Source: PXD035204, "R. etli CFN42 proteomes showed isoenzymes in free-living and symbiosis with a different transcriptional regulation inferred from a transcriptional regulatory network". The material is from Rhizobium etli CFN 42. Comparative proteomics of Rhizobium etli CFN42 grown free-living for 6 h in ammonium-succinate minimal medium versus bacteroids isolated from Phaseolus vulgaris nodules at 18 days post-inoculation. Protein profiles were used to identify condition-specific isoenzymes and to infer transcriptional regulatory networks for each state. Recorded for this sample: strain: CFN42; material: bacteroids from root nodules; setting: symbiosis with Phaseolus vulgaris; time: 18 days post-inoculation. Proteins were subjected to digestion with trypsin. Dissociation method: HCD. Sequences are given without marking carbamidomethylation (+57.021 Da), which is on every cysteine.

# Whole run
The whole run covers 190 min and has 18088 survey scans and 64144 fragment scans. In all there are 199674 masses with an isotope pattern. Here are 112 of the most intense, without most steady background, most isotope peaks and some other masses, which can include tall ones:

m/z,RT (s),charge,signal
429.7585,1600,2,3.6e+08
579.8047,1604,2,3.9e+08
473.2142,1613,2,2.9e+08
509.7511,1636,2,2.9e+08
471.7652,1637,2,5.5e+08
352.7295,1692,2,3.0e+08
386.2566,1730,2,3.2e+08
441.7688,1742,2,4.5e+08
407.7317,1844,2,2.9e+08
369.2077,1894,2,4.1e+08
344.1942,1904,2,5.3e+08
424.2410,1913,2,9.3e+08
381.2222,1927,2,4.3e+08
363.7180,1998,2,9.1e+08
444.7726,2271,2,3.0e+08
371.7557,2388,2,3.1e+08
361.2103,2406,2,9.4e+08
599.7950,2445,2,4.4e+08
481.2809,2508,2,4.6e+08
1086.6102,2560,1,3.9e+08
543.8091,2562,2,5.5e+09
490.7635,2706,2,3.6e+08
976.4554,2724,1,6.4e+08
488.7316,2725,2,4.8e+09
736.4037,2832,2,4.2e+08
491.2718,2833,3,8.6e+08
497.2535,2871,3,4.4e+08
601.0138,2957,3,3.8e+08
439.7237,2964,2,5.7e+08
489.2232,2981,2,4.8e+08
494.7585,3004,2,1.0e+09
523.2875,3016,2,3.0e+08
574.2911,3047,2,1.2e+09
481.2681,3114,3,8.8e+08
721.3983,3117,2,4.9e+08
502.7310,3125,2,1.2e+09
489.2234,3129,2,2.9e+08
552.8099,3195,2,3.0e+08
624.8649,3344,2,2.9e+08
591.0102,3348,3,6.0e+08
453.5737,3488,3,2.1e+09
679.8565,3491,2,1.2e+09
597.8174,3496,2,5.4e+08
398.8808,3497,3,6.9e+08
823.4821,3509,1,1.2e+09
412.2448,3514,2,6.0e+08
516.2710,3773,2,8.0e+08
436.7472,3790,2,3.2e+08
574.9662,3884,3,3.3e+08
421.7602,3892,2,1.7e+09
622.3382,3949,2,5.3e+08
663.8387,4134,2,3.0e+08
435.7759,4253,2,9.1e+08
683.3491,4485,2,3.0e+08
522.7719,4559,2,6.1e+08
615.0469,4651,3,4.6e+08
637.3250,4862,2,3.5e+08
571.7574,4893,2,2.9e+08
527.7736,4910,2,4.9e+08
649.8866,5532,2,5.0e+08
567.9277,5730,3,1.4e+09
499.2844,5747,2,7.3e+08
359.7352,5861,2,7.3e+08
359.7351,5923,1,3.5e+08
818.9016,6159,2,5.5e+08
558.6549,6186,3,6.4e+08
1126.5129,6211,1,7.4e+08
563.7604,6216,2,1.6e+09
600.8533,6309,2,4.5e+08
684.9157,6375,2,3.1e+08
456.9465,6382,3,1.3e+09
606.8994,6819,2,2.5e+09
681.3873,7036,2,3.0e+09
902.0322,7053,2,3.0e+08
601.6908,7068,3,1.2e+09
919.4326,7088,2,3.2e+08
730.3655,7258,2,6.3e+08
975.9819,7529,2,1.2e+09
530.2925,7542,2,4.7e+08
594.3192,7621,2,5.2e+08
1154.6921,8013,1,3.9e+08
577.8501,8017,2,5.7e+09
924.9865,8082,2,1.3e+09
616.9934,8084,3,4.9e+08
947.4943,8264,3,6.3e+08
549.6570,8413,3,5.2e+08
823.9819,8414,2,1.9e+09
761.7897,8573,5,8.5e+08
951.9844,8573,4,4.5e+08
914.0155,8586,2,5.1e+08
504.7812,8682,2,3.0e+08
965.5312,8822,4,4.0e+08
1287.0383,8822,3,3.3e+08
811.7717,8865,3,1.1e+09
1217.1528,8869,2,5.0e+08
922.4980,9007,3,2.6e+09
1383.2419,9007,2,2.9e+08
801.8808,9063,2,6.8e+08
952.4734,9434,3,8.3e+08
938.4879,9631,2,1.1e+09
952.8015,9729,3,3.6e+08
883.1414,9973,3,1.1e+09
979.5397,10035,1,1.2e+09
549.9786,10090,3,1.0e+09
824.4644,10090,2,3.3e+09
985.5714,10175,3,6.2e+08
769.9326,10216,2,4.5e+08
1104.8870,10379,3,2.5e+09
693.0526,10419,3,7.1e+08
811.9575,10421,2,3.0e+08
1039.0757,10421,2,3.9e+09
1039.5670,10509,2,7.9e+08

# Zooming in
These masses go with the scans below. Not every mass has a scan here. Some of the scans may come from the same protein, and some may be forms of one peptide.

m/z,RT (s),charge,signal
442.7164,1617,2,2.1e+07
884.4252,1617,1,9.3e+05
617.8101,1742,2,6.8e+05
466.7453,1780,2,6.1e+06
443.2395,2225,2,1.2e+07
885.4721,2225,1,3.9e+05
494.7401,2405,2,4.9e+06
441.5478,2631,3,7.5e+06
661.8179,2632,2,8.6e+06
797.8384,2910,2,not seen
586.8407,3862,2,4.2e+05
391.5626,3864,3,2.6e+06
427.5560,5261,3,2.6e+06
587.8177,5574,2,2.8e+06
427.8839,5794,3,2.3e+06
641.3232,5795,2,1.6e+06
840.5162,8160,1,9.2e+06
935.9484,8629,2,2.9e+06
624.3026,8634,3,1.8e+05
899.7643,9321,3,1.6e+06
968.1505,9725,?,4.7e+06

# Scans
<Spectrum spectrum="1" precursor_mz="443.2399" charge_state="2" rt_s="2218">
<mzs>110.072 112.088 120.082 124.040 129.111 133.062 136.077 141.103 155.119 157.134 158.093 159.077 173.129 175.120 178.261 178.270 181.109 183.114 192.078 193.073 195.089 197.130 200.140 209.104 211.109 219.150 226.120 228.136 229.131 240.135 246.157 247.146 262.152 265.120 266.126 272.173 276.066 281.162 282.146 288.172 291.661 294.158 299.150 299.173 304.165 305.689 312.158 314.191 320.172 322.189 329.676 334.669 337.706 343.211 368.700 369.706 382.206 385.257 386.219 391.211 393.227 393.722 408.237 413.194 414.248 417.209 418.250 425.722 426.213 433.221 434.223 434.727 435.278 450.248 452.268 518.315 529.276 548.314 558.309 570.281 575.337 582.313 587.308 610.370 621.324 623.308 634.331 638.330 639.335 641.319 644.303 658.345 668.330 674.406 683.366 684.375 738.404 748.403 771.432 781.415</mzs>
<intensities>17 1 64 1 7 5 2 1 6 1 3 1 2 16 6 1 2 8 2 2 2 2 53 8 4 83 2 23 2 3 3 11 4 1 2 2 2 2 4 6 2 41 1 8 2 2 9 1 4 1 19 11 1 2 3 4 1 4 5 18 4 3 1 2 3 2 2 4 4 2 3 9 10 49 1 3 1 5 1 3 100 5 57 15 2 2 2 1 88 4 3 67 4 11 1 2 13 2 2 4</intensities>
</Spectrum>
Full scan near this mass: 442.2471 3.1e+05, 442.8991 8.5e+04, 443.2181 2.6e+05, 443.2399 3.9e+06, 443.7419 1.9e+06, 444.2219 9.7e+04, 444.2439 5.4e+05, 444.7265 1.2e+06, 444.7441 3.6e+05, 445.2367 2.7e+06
Leading candidate: NLAHGFAR (prob. 99%)
From: L-asparaginase II protein (RHE_CH01144, Q2KB35)
Explained peaks: 110.072 = immonium H, 112.088 = immonium R-NH3, 120.082 = immonium F, 158.093 = y1-NH3, 175.120 = y1, 181.109 = AH-CO internal, 195.089 = HG internal, 200.140 = a2, 209.104 = AH internal, 211.109 = b2-NH3, 228.136 = b2, 229.131 = y2-NH3, 246.157 = y2, 266.126 = AHG internal, 281.162 = b3-H2O, 282.146 = b3-NH3, 294.158 = y5²⁺, 299.173 = b3, 322.189 = LAH internal, 329.676 = y6²⁺, 386.219 = y7²⁺, 393.227 = y3, 413.194 = AHGF internal, 433.221 = y4-NH3, 434.727 = parent-NH3²⁺, 450.248 = y4, 570.281 = y5-NH3, 587.308 = y5, 641.319 = y6-NH3, 658.345 = y6, 771.432 = y7

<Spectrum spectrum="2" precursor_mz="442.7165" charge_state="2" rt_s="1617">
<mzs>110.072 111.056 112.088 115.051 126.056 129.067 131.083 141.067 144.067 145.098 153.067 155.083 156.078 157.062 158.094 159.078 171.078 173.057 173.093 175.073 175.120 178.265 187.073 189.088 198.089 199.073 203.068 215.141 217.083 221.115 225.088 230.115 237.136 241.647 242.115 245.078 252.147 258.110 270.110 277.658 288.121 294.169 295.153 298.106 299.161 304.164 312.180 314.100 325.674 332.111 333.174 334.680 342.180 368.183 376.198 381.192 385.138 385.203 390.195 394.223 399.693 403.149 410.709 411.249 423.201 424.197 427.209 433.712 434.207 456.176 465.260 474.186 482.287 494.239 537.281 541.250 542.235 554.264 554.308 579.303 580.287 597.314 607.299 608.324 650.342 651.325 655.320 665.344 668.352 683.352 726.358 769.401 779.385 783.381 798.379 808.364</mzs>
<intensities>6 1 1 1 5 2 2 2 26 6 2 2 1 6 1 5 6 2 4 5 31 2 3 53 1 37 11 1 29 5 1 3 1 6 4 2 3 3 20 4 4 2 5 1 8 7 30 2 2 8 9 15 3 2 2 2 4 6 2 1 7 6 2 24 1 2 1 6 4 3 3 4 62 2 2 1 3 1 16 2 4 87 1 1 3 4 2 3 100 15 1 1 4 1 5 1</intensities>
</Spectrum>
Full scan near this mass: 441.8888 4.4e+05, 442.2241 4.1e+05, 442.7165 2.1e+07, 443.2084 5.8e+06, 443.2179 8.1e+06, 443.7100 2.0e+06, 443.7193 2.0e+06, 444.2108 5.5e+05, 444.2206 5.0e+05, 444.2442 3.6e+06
Leading candidate: DTADAVHR (prob. 99%)
From: Phosphohistidine phosphatase protein (RHE_CH02330, Q2K7S6)
Explained peaks: 110.072 = immonium H, 112.088 = immonium R-NH3, 145.098 = TA-CO internal, 155.083 = TA-H2O internal, 158.094 = y1-NH3, 159.078 = AD-CO internal, 173.093 = TA internal, 175.120 = y1, 187.073 = AD internal, 189.088 = a2, 199.073 = b2-H2O, 217.083 = b2, 237.136 = VH internal, 241.647 = y4²⁺, 258.110 = ADA internal, 270.110 = b3-H2O, 288.121 = b3, 294.169 = y2-H2O, 295.153 = y2-NH3, 299.161 = y5²⁺, 312.180 = y2, 325.674 = y6-H2O²⁺, 334.680 = y6²⁺, 376.198 = y7-H2O²⁺, 385.138 = b4-H2O, 385.203 = y7²⁺, 394.223 = y3-NH3, 403.149 = b4, 411.249 = y3, 423.201 = DAVH internal, 433.712 = parent-H2O²⁺, 434.207 = parent-NH3²⁺, 456.176 = b5-H2O, 465.260 = y4-NH3, 474.186 = b5, 482.287 = y4, 579.303 = y5-H2O, 580.287 = y5-NH3, 597.314 = y5, 650.342 = y6-H2O, 651.325 = y6-NH3, 668.352 = y6, 769.401 = y7

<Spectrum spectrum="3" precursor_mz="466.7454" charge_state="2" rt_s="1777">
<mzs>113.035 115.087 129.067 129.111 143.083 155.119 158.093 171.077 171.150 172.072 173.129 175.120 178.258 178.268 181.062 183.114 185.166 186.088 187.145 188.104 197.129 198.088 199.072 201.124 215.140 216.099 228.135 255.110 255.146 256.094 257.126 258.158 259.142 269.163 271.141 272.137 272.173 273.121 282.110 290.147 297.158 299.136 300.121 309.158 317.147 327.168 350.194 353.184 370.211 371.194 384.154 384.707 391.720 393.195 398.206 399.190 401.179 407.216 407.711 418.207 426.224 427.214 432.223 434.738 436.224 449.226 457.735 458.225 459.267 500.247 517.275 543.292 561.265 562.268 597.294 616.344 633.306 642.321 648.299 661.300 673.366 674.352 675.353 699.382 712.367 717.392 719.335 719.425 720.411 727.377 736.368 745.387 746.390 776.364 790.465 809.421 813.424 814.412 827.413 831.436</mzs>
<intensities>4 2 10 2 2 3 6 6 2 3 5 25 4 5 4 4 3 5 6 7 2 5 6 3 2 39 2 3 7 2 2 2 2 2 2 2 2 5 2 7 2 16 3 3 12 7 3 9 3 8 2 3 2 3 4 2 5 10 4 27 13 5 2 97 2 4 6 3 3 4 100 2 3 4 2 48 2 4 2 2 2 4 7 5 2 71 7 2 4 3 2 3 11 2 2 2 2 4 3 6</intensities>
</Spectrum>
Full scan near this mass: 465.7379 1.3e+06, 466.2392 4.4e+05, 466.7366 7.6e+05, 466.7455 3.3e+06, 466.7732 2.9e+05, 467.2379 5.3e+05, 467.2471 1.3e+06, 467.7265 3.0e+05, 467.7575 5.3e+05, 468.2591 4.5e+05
Leading candidate: TNTVVQDR (prob. 99%)
From: Methyltransferase protein (RHE_CH02679, Q2K6T6)
Explained peaks: 158.093 = y1-NH3, 173.129 = TV-CO internal, 175.120 = y1, 183.114 = TV-H2O internal, 188.104 = a2, 198.088 = b2-H2O, 199.072 = b2-NH3, 201.124 = TV internal, 216.099 = b2, 228.135 = VQ internal, 259.142 = y4²⁺, 272.137 = y2-H2O, 273.121 = y2-NH3, 290.147 = y2, 299.136 = b3-H2O, 300.121 = b3-NH3, 317.147 = b3, 350.194 = y6-H2O²⁺, 398.206 = b4-H2O, 399.190 = b4-NH3, 401.179 = y3-NH3, 407.216 = y7-H2O²⁺, 407.711 = y7-NH3²⁺, 418.207 = y3, 457.735 = parent-H2O²⁺, 500.247 = y4-NH3, 517.275 = y4, 616.344 = y5, 699.382 = y6-H2O, 717.392 = y6, 813.424 = y7-H2O, 814.412 = y7-NH3, 831.436 = y7

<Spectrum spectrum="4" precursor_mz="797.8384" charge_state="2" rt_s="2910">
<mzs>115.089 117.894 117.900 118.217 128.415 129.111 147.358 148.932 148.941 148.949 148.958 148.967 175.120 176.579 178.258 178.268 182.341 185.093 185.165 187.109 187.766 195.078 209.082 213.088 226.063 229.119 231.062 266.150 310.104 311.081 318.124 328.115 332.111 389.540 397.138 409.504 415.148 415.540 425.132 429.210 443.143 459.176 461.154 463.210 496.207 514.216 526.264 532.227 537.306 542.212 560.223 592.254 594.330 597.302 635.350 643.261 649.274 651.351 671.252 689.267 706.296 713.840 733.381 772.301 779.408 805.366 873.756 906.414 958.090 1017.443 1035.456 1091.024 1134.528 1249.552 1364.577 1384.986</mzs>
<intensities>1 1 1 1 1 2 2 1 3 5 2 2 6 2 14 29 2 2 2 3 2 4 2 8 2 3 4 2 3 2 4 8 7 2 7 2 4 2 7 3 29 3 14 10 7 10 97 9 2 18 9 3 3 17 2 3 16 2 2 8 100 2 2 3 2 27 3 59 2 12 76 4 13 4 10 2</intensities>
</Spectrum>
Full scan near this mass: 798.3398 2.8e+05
Leading candidate: ETDDVETVGGEQCR (prob. 99%)
From: Hypothetical conserved protein (RHE_CH01039, Q2KBD8)
Explained peaks: 175.120 = y1, 213.088 = b2-H2O, 229.119 = VE internal, 231.062 = DD internal, 328.115 = b3-H2O, 332.111 = TDD internal, 443.143 = b4-H2O, 459.176 = DDVE internal, 461.154 = b4, 463.210 = y3, 532.227 = a5, 542.212 = b5-H2O, 560.223 = b5, 592.254 = y4, 649.274 = y5, 671.252 = b6-H2O, 689.267 = b6, 706.296 = y6, 772.301 = b7-H2O, 805.366 = y7, 906.414 = y8, 1017.443 = y9-H2O, 1035.456 = y9, 1134.528 = y10, 1249.552 = y11, 1364.577 = y12

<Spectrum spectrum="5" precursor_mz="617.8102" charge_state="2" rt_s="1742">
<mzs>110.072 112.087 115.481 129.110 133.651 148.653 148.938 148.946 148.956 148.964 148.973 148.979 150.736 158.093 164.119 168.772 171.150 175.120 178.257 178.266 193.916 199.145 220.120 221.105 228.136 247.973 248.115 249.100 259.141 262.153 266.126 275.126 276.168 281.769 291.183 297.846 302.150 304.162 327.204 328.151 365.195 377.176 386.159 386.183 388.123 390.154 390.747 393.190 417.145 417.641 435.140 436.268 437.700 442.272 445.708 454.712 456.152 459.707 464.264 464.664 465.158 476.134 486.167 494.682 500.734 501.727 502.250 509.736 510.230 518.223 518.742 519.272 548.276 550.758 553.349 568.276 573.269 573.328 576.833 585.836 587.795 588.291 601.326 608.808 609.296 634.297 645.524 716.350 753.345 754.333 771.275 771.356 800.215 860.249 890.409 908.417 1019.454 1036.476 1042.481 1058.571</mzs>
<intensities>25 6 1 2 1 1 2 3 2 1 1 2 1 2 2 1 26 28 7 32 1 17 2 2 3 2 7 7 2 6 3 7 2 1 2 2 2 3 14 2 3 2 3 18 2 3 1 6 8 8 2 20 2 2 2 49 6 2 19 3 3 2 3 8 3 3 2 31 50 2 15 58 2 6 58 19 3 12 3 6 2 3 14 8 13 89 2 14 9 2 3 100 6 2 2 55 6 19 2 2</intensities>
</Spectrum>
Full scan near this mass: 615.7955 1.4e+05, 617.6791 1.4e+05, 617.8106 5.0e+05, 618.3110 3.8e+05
Leading candidate: VVQHHN(+0.98)GWTR (prob. 99%)
From: Hypothetical conserved protein (RHE_CH01039, Q2KBD8)
Explained peaks: 110.072 = immonium H, 112.087 = immonium R-NH3, 158.093 = y1-NH3, 171.150 = a2, 175.120 = y1, 199.145 = b2, 228.136 = VQ internal, 259.141 = y2-NH3, 266.126 = QH internal, 275.126 = HH internal, 276.168 = y2, 327.204 = b3, 365.195 = VQH internal, 377.176 = y6-H2O²⁺, 386.183 = y6²⁺, 390.154 = HHN(+0.98) internal, 436.268 = a4, 445.708 = y7-H2O²⁺, 454.712 = y7²⁺, 464.264 = b4, 509.736 = y8-H2O²⁺, 510.230 = y8-NH3²⁺, 518.742 = y8²⁺, 519.272 = y4, 568.276 = y9²⁺, 573.328 = a5, 601.326 = b5, 608.808 = parent-H2O²⁺, 609.296 = parent-NH3²⁺, 634.297 = y5, 716.350 = b6, 753.345 = y6-H2O, 754.333 = y6-NH3, 771.356 = y6, 890.409 = y7-H2O, 908.417 = y7, 1019.454 = y8-NH3, 1036.476 = y8, 1042.481 = b9-H2O

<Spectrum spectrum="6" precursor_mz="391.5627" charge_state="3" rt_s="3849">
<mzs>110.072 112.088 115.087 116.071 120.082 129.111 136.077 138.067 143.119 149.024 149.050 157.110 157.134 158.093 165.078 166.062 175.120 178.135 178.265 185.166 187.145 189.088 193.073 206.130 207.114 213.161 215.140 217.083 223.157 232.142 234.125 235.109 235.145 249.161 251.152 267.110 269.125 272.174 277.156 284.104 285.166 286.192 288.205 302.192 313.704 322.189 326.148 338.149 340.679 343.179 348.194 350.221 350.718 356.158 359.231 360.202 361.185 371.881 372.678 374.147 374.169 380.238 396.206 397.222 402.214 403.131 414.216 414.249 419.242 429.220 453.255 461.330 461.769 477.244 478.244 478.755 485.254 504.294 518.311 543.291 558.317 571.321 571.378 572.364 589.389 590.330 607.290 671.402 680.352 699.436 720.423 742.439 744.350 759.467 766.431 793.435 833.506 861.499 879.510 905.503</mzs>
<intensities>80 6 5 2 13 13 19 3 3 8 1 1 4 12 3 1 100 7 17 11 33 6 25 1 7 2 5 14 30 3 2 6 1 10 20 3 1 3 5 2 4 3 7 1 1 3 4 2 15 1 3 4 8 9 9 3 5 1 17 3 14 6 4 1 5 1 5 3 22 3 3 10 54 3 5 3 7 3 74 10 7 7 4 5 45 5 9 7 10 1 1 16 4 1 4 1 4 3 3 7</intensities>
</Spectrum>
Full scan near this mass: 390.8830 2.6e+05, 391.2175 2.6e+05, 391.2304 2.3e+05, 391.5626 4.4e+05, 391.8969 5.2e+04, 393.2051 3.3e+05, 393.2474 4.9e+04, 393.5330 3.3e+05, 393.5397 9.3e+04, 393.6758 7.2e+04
Leading candidate: HLYAIRPFR (prob. 99%)
From: Methyltransferase protein (RHE_CH02679, Q2K6T6)
Explained peaks: 110.072 = immonium H, 112.088 = immonium R-NH3, 120.082 = immonium F, 136.077 = immonium Y, 157.110 = y1-H2O, 158.093 = y1-NH3, 175.120 = y1, 207.114 = YA-CO internal, 223.157 = a2, 234.125 = b4-H2O²⁺, 235.109 = YA internal, 249.161 = LY-CO internal, 251.152 = b2, 277.156 = LY internal, 322.189 = y2, 348.194 = LYA internal, 380.238 = y6²⁺, 396.206 = b3-H2O, 402.214 = y3-NH3, 414.216 = b3, 419.242 = y3, 453.255 = y7-NH3²⁺, 461.769 = y7²⁺, 485.254 = b4, 504.294 = YAIR internal, 518.311 = y8²⁺, 558.317 = y4-NH3, 671.402 = y5-NH3, 742.439 = y6-NH3, 759.467 = y6, 905.503 = y7-NH3

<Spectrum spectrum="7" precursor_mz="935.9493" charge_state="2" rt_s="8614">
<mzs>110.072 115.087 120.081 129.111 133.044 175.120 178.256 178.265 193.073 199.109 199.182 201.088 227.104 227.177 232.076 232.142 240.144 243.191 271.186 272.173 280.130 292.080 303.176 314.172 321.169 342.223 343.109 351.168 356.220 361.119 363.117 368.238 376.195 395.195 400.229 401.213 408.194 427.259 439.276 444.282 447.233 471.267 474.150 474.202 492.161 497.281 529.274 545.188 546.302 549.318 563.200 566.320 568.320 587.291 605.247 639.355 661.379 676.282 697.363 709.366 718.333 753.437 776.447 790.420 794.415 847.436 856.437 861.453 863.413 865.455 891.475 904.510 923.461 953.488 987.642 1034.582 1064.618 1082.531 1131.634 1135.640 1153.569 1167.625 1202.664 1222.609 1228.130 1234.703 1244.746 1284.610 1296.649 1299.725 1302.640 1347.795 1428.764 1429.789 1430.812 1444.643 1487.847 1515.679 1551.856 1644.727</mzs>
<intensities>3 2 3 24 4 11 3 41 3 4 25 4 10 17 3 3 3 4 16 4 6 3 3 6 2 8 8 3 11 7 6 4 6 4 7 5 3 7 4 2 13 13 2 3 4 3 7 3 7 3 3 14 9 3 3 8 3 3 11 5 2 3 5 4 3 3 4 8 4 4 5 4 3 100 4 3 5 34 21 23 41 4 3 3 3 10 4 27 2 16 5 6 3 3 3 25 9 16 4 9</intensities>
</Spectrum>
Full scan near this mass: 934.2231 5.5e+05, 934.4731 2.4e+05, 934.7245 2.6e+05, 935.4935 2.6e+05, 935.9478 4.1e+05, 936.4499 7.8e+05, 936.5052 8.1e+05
Leading candidate: LIEACMAEPFYVAGSGR (prob. 99%)
From: L-asparaginase II protein (RHE_CH01144, Q2KB35)
Explained peaks: 120.081 = immonium F, 133.044 = immonium C(cam), 175.120 = y1, 199.109 = EP-CO internal, 199.182 = a2, 201.088 = EA internal, 227.104 = EP internal, 227.177 = b2, 232.076 = AC internal, 232.142 = y2, 292.080 = CM internal, 314.172 = IEA internal, 343.109 = EAC-H2O internal, 356.220 = b3, 361.119 = EAC internal, 363.117 = ACM internal, 376.195 = y4, 408.194 = PFY internal, 427.259 = b4, 447.233 = y5, 474.202 = IEAC internal, 492.161 = EACM internal, 529.274 = y6-NH3, 546.302 = y6, 587.291 = b5, 709.366 = y7, 718.333 = b6, 856.437 = y8, 953.488 = y9, 1082.531 = y10, 1153.569 = y11, 1284.610 = y12, 1444.643 = y13, 1515.679 = y14, 1644.727 = y15

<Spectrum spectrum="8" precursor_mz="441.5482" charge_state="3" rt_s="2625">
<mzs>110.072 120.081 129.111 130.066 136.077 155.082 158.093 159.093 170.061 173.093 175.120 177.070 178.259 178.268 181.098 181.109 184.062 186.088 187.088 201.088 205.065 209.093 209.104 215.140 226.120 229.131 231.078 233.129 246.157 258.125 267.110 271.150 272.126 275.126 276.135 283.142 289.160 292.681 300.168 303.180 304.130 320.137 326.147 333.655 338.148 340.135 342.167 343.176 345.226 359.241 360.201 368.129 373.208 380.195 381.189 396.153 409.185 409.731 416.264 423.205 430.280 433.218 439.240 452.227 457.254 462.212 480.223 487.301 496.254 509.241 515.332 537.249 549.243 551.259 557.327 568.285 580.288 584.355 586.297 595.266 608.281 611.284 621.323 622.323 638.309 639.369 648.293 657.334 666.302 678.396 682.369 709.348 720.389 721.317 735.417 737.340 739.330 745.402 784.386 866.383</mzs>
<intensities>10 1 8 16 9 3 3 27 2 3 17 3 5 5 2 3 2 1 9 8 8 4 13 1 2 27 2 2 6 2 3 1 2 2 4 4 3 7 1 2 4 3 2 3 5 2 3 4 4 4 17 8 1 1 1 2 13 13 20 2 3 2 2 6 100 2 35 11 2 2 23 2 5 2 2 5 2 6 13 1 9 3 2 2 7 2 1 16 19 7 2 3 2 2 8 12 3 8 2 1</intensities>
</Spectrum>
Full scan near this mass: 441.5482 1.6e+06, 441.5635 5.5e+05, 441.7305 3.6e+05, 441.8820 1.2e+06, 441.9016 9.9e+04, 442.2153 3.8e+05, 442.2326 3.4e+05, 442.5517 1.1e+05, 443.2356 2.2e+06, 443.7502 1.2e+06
Leading candidate: HAEAAWAEPGQR (prob. 99%)
From: Phosphohistidine phosphatase protein (RHE_CH02330, Q2K7S6)
Explained peaks: 110.072 = immonium H, 155.082 = PG internal, 158.093 = y1-NH3, 159.093 = immonium W, 173.093 = AE-CO internal, 175.120 = y1, 181.109 = a2, 186.088 = GQ internal, 201.088 = AE internal, 209.104 = b2, 229.131 = y4²⁺, 258.125 = AW internal, 272.126 = AEA internal, 283.142 = PGQ internal, 303.180 = y2, 320.137 = b3-H2O, 333.655 = b6²⁺, 338.148 = b3, 343.176 = y3-NH3, 360.201 = y3, 381.189 = a4, 409.185 = b4, 439.240 = y4-H2O, 452.227 = a5, 457.254 = y4, 462.212 = b5-H2O, 480.223 = b5, 568.285 = y5-H2O, 586.297 = y5, 638.309 = a6, 648.293 = b6-H2O, 657.334 = y6, 666.302 = b6, 709.348 = a7, 737.340 = b7, 866.383 = b8
Apparently also in the isolation window: M(+15.99)GYVAVAR (2+), giving 205.065 = b2, 246.157 = y2, 345.226 = y3, 368.129 = b3, 416.264 = y4, 515.332 = y5, 678.396 = y6, 735.417 = y7

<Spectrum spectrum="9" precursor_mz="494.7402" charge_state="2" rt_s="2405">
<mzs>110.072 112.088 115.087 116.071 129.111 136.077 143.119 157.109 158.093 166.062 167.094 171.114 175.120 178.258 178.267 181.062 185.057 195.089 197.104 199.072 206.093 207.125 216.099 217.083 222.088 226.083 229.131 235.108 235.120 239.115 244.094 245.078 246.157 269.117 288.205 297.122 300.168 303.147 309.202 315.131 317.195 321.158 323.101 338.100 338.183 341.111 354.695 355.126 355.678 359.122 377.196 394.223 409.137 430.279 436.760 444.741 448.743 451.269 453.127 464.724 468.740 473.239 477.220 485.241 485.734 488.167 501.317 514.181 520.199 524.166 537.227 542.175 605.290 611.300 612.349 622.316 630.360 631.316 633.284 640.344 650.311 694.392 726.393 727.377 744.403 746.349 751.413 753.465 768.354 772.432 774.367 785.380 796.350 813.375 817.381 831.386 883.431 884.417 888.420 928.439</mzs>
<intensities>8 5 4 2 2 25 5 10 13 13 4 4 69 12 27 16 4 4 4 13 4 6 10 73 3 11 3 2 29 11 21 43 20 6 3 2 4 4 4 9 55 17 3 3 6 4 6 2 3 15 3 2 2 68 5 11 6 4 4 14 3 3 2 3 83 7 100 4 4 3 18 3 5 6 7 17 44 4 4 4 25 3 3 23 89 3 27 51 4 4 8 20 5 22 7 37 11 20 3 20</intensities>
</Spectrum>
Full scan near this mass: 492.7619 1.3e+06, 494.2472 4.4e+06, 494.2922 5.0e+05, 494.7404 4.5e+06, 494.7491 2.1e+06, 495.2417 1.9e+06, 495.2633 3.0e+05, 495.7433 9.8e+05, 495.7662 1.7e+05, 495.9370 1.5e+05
Leading candidate: DENEALAAR (prob. 99%)
From: Hypothetical conserved protein (RHE_CH03017, Q2K5V2)
Explained peaks: 112.088 = immonium R-NH3, 157.109 = y1-H2O, 158.093 = y1-NH3, 175.120 = y1, 216.099 = EN-CO internal, 217.083 = a2, 226.083 = EN-H2O internal, 229.131 = y2-NH3, 244.094 = EN internal, 245.078 = b2, 246.157 = y2, 297.122 = NEA-H2O internal, 300.168 = y3-NH3, 315.131 = NEA internal, 317.195 = y3, 341.111 = b3-H2O, 359.122 = b3, 430.279 = y4, 485.734 = parent-H2O²⁺, 488.167 = b4, 501.317 = y5, 542.175 = b5-NH3, 612.349 = y6-H2O, 630.360 = y6, 726.393 = y7-H2O, 727.377 = y7-NH3, 744.403 = y7, 796.350 = b8-H2O
Apparently also in the isolation window: RGYCIYR (2+), giving 338.183 = y2, 377.196 = b3, 451.269 = y3, 537.227 = b4, 611.300 = y4, 650.311 = b5, 774.367 = y5, 813.375 = b6, 831.386 = y6

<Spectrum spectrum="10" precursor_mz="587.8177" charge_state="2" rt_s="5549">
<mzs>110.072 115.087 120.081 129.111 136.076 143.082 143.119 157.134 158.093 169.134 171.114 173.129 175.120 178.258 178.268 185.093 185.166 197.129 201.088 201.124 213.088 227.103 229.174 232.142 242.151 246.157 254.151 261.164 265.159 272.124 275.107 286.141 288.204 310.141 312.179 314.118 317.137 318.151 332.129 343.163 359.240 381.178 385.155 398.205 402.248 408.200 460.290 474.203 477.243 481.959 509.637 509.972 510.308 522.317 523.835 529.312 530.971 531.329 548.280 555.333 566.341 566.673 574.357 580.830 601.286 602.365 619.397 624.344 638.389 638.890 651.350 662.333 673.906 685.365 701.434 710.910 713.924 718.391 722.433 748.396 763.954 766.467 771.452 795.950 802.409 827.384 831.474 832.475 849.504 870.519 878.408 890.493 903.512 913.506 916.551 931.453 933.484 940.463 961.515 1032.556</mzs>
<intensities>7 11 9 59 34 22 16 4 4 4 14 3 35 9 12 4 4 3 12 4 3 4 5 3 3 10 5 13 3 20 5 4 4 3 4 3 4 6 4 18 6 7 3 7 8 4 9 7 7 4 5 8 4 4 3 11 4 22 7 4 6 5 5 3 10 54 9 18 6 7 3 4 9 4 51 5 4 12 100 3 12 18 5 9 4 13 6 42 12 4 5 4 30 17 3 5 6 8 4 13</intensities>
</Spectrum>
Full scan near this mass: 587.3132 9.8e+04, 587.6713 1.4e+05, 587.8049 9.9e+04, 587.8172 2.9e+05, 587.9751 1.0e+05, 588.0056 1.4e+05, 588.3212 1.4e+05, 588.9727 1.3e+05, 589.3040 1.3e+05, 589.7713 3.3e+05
Leading candidate: AAEAMVAATLAR (prob. 99%)
From: L-asparaginase II protein (RHE_CH01144, Q2KB35)
Explained peaks: 115.087 = a2, 143.082 = b2, 158.093 = y1-NH3, 175.120 = y1, 242.151 = VAA internal, 246.157 = y2, 272.124 = b3, 314.118 = EAM-H2O internal, 332.129 = EAM internal, 343.163 = b4, 359.240 = y3, 460.290 = y4, 474.203 = b5, 531.329 = y5, 602.365 = y6, 701.434 = y7, 832.475 = y8, 903.512 = y9, 1032.556 = y10
Apparently also in the isolation window: RIVEGYLESGEPLGSR (3+), giving 529.312 = y5, 718.391 = b6, 802.409 = y8, 831.474 = b7, 931.453 = y9

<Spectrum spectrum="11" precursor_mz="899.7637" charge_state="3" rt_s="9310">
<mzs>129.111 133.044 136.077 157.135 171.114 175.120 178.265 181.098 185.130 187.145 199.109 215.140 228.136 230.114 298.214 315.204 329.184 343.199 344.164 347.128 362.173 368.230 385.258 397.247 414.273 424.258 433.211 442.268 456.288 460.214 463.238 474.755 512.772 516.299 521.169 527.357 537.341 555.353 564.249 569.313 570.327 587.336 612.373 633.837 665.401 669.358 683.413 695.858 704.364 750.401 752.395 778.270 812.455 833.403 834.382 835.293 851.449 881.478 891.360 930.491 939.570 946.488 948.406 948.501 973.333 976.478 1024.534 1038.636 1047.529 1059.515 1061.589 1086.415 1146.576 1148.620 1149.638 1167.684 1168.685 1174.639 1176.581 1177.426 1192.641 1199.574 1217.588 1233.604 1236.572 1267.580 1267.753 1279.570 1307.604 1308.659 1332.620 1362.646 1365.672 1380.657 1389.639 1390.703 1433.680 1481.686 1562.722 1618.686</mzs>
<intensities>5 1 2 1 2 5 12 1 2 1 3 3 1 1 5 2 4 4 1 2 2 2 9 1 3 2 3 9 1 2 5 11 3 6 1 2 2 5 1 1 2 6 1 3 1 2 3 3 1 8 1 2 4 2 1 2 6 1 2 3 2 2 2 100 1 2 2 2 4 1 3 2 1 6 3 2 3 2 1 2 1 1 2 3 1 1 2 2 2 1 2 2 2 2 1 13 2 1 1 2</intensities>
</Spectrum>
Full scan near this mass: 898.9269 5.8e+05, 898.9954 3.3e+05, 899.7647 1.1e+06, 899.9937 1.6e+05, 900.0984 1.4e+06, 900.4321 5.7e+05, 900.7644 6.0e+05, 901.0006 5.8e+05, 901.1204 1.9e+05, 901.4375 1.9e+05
Leading candidate: LTGAVLGAESCGTDGCSIPTYAMPLR (prob. 99%)
From: L-asparaginase II protein (RHE_CH01144, Q2KB35)
Explained peaks: 133.044 = immonium C(cam), 136.077 = immonium Y, 171.114 = AV internal, 175.120 = y1, 181.098 = PT-H2O internal, 187.145 = a2, 199.109 = PT internal, 215.140 = b2, 228.136 = GAV internal, 230.114 = TGA internal, 315.204 = a4, 329.184 = TGAV internal, 343.199 = b4, 344.164 = PTY-H2O internal, 362.173 = PTY internal, 368.230 = y3-NH3, 385.258 = y3, 414.273 = a5, 424.258 = b5-H2O, 433.211 = PTYA internal, 442.268 = b5, 474.755 = y8²⁺, 516.299 = y4, 527.357 = a6, 537.341 = b6-H2O, 555.353 = b6, 564.249 = PTYAM internal, 587.336 = y5, 612.373 = b7, 665.401 = b8-H2O, 683.413 = b8, 750.401 = y6, 812.455 = b9, 851.449 = y7, 881.478 = b10-H2O, 930.491 = y8-H2O, 948.501 = y8, 1059.515 = b11, 1061.589 = y9, 1148.620 = y10, 1199.574 = b13-H2O, 1217.588 = b13, 1308.659 = y11, 1332.620 = b14, 1365.672 = y12, 1389.639 = b15, 1618.686 = b17-H2O

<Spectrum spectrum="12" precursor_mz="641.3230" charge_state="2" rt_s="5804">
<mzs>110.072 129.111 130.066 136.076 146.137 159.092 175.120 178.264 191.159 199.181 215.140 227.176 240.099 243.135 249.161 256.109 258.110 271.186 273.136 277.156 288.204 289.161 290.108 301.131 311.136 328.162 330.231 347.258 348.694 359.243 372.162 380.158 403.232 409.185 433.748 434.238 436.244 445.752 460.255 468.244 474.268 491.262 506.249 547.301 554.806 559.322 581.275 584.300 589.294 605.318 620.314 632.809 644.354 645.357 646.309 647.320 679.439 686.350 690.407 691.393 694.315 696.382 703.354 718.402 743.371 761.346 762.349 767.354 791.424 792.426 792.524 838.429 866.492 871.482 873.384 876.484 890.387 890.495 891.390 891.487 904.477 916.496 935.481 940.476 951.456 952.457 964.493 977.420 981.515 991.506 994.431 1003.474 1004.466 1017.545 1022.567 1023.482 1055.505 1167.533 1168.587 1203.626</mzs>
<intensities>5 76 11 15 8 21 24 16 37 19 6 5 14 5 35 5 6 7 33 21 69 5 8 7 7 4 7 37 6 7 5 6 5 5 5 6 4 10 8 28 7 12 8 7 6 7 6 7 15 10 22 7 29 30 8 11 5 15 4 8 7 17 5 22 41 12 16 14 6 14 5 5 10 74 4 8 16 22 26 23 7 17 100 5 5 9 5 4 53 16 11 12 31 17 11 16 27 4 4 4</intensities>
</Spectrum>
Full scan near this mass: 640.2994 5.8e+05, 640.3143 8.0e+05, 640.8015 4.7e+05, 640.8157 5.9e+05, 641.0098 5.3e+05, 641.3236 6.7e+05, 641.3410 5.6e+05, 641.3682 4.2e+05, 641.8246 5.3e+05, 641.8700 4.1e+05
Leading candidate: NWN(+0.98)GIHVGDIR (prob. 99%)
From: L-asparaginase II protein (RHE_CH01144, Q2KB35)
Explained peaks: 110.072 = immonium H, 159.092 = immonium W, 175.120 = y1, 273.136 = a2, 288.204 = y2, 301.131 = b2, 348.694 = y6²⁺, 403.232 = y3, 409.185 = HVGD internal, 433.748 = y8²⁺, 460.255 = y4, 491.262 = y9²⁺, 559.322 = y5, 584.300 = y10²⁺, 632.809 = parent-NH3²⁺, 696.382 = y6, 866.492 = y8, 964.493 = y9-NH3, 977.420 = b9-NH3, 981.515 = y9

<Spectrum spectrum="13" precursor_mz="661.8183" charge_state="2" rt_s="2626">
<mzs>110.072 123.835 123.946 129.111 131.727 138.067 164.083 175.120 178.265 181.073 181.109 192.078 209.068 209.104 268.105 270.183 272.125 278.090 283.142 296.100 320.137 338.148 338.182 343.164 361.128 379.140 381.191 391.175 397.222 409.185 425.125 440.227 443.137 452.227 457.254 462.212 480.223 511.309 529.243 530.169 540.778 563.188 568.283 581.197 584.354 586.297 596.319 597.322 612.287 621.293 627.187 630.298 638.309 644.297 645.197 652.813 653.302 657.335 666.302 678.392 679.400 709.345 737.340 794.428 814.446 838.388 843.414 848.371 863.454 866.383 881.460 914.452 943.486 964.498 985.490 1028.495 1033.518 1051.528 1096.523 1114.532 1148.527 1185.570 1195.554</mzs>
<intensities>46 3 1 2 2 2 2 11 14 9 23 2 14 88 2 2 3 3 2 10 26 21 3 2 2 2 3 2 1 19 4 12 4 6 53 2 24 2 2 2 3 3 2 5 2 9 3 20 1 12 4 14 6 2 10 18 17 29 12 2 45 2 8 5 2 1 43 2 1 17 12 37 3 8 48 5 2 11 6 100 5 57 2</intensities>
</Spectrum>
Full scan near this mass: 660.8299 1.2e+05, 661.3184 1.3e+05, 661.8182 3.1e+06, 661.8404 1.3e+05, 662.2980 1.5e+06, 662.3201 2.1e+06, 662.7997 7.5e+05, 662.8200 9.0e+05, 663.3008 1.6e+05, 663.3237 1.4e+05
The same neutral mass as scan 8, in a different charge state and at about the same time. The peaks in common include scan 8's b5, b6, b7, b8, y1, y4, y5 and y6.
Leading candidate: HAEAAWAEPGQR (prob. 99%)
From: Phosphohistidine phosphatase protein (RHE_CH02330, Q2K7S6)
Explained peaks: 110.072 = immonium H, 175.120 = y1, 181.109 = a2, 209.104 = b2, 272.125 = AEA internal, 283.142 = PGQ internal, 320.137 = b3-H2O, 338.148 = b3, 343.164 = AEAA internal, 381.191 = a4, 391.175 = b4-H2O, 409.185 = b4, 440.227 = y4-NH3, 452.227 = a5, 457.254 = y4, 462.212 = b5-H2O, 480.223 = b5, 568.283 = y5-H2O, 586.297 = y5, 638.309 = a6, 652.813 = parent-H2O²⁺, 653.302 = parent-NH3²⁺, 657.335 = y6, 666.302 = b6, 709.345 = a7, 737.340 = b7, 838.388 = a8, 843.414 = y7, 848.371 = b8-H2O, 866.383 = b8, 914.452 = y8, 985.490 = y9, 1096.523 = y10-H2O, 1114.532 = y10, 1148.527 = b11, 1185.570 = y11

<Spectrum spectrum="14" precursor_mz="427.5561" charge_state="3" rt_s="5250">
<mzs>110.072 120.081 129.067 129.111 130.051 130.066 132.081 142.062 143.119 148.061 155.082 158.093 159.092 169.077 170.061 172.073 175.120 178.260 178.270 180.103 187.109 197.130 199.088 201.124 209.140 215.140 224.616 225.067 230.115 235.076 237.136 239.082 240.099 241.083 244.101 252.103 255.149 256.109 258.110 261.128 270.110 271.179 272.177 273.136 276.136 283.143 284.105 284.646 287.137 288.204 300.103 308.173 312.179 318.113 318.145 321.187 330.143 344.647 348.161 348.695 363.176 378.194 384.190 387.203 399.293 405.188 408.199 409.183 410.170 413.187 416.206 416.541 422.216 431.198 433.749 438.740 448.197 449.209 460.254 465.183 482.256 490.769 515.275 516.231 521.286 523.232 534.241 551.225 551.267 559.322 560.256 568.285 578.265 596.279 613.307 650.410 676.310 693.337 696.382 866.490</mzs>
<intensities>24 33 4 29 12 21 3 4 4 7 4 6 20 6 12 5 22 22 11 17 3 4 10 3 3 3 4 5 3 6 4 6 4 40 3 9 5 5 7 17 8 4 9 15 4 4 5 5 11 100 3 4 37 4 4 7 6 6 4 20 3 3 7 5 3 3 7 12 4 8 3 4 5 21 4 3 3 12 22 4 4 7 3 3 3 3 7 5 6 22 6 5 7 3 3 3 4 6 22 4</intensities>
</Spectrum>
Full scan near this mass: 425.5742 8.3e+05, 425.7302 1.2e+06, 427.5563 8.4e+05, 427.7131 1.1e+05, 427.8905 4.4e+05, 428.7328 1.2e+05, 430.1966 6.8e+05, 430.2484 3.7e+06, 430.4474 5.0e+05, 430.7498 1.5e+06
Against scan 12, this peptide measures about 0.98 Da lighter. Recurring here: scan 12's y1, y2, y4, y5, y6, y6²⁺, y8 and y8²⁺. Shifted by that mass, divided by the ion's charge: that scan's y9²⁺ to 490.769.
Leading candidate: NWNGIHVGDIR (prob. 99%)
From: L-asparaginase II protein (RHE_CH01144, Q2KB35)
Explained peaks: 110.072 = immonium H, 158.093 = y1-NH3, 159.092 = immonium W, 175.120 = y1, 271.179 = y2-NH3, 273.136 = a2, 284.105 = b2-NH3, 288.204 = y2, 308.173 = GIH internal, 348.695 = y6²⁺, 409.183 = HVGD internal, 422.216 = NGIH internal, 433.749 = y8²⁺, 460.254 = y4, 482.256 = y9-NH3²⁺, 490.769 = y9²⁺, 559.322 = y5, 696.382 = y6, 866.490 = y8

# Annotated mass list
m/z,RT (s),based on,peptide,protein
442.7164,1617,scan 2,DTADAVHR,Phosphohistidine phosphatase protein (Q2K7S6)
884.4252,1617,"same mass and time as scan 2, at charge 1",DTADAVHR,Phosphohistidine phosphatase protein (Q2K7S6)
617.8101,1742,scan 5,VVQHHN(+0.98)GWTR,Hypothetical conserved protein (Q2KBD8)
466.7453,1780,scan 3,TNTVVQDR,Methyltransferase protein (Q2K6T6)
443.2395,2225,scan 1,NLAHGFAR,L-asparaginase II protein (Q2KB35)
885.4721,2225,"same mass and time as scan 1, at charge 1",NLAHGFAR,L-asparaginase II protein (Q2KB35)
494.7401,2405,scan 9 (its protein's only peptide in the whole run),DENEALAAR,Hypothetical conserved protein (Q2K5V2) (rests on one peptide)
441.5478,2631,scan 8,HAEAAWAEPGQR,Phosphohistidine phosphatase protein (Q2K7S6)
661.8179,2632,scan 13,HAEAAWAEPGQR,Phosphohistidine phosphatase protein (Q2K7S6)
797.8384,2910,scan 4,ETDDVETVGGEQCR,Hypothetical conserved protein (Q2KBD8)
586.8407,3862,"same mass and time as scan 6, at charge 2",HLYAIRPFR,Methyltransferase protein (Q2K6T6)
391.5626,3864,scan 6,HLYAIRPFR,Methyltransferase protein (Q2K6T6)
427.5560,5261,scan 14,NWNGIHVGDIR,L-asparaginase II protein (Q2KB35)
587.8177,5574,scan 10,AAEAMVAATLAR,L-asparaginase II protein (Q2KB35)
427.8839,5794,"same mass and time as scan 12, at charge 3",NWN(+0.98)GIHVGDIR,L-asparaginase II protein (Q2KB35)
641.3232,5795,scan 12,NWN(+0.98)GIHVGDIR,L-asparaginase II protein (Q2KB35)
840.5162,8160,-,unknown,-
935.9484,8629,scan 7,LIEACMAEPFYVAGSGR,L-asparaginase II protein (Q2KB35)
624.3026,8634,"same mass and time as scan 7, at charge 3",LIEACMAEPFYVAGSGR,L-asparaginase II protein (Q2KB35)
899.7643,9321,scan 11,LTGAVLGAESCGTDGCSIPTYAMPLR,L-asparaginase II protein (Q2KB35)
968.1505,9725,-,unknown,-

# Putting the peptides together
- Scans 1, 7, 10, 11, 12 and 14: 5 peptides of L-asparaginase II protein (RHE_CH01144, Q2KB35). These scans cover residues 173-206, 224-240, 285-296 and 318-328 of its 335 residues.
- Scans 2, 8 and 13: 2 peptides of Phosphohistidine phosphatase protein (RHE_CH02330, Q2K7S6). These scans cover residues 16-27 and 68-75 of its 164 residues.
- Scans 3 and 6: 2 peptides of Methyltransferase protein (RHE_CH02679, Q2K6T6). These scans cover residues 60-68 and 163-170 of its 227 residues.
- Scans 4 and 5: 2 peptides of Hypothetical conserved protein (RHE_CH01039, Q2KBD8). These scans cover residues 52-61 and 114-127 of its 377 residues.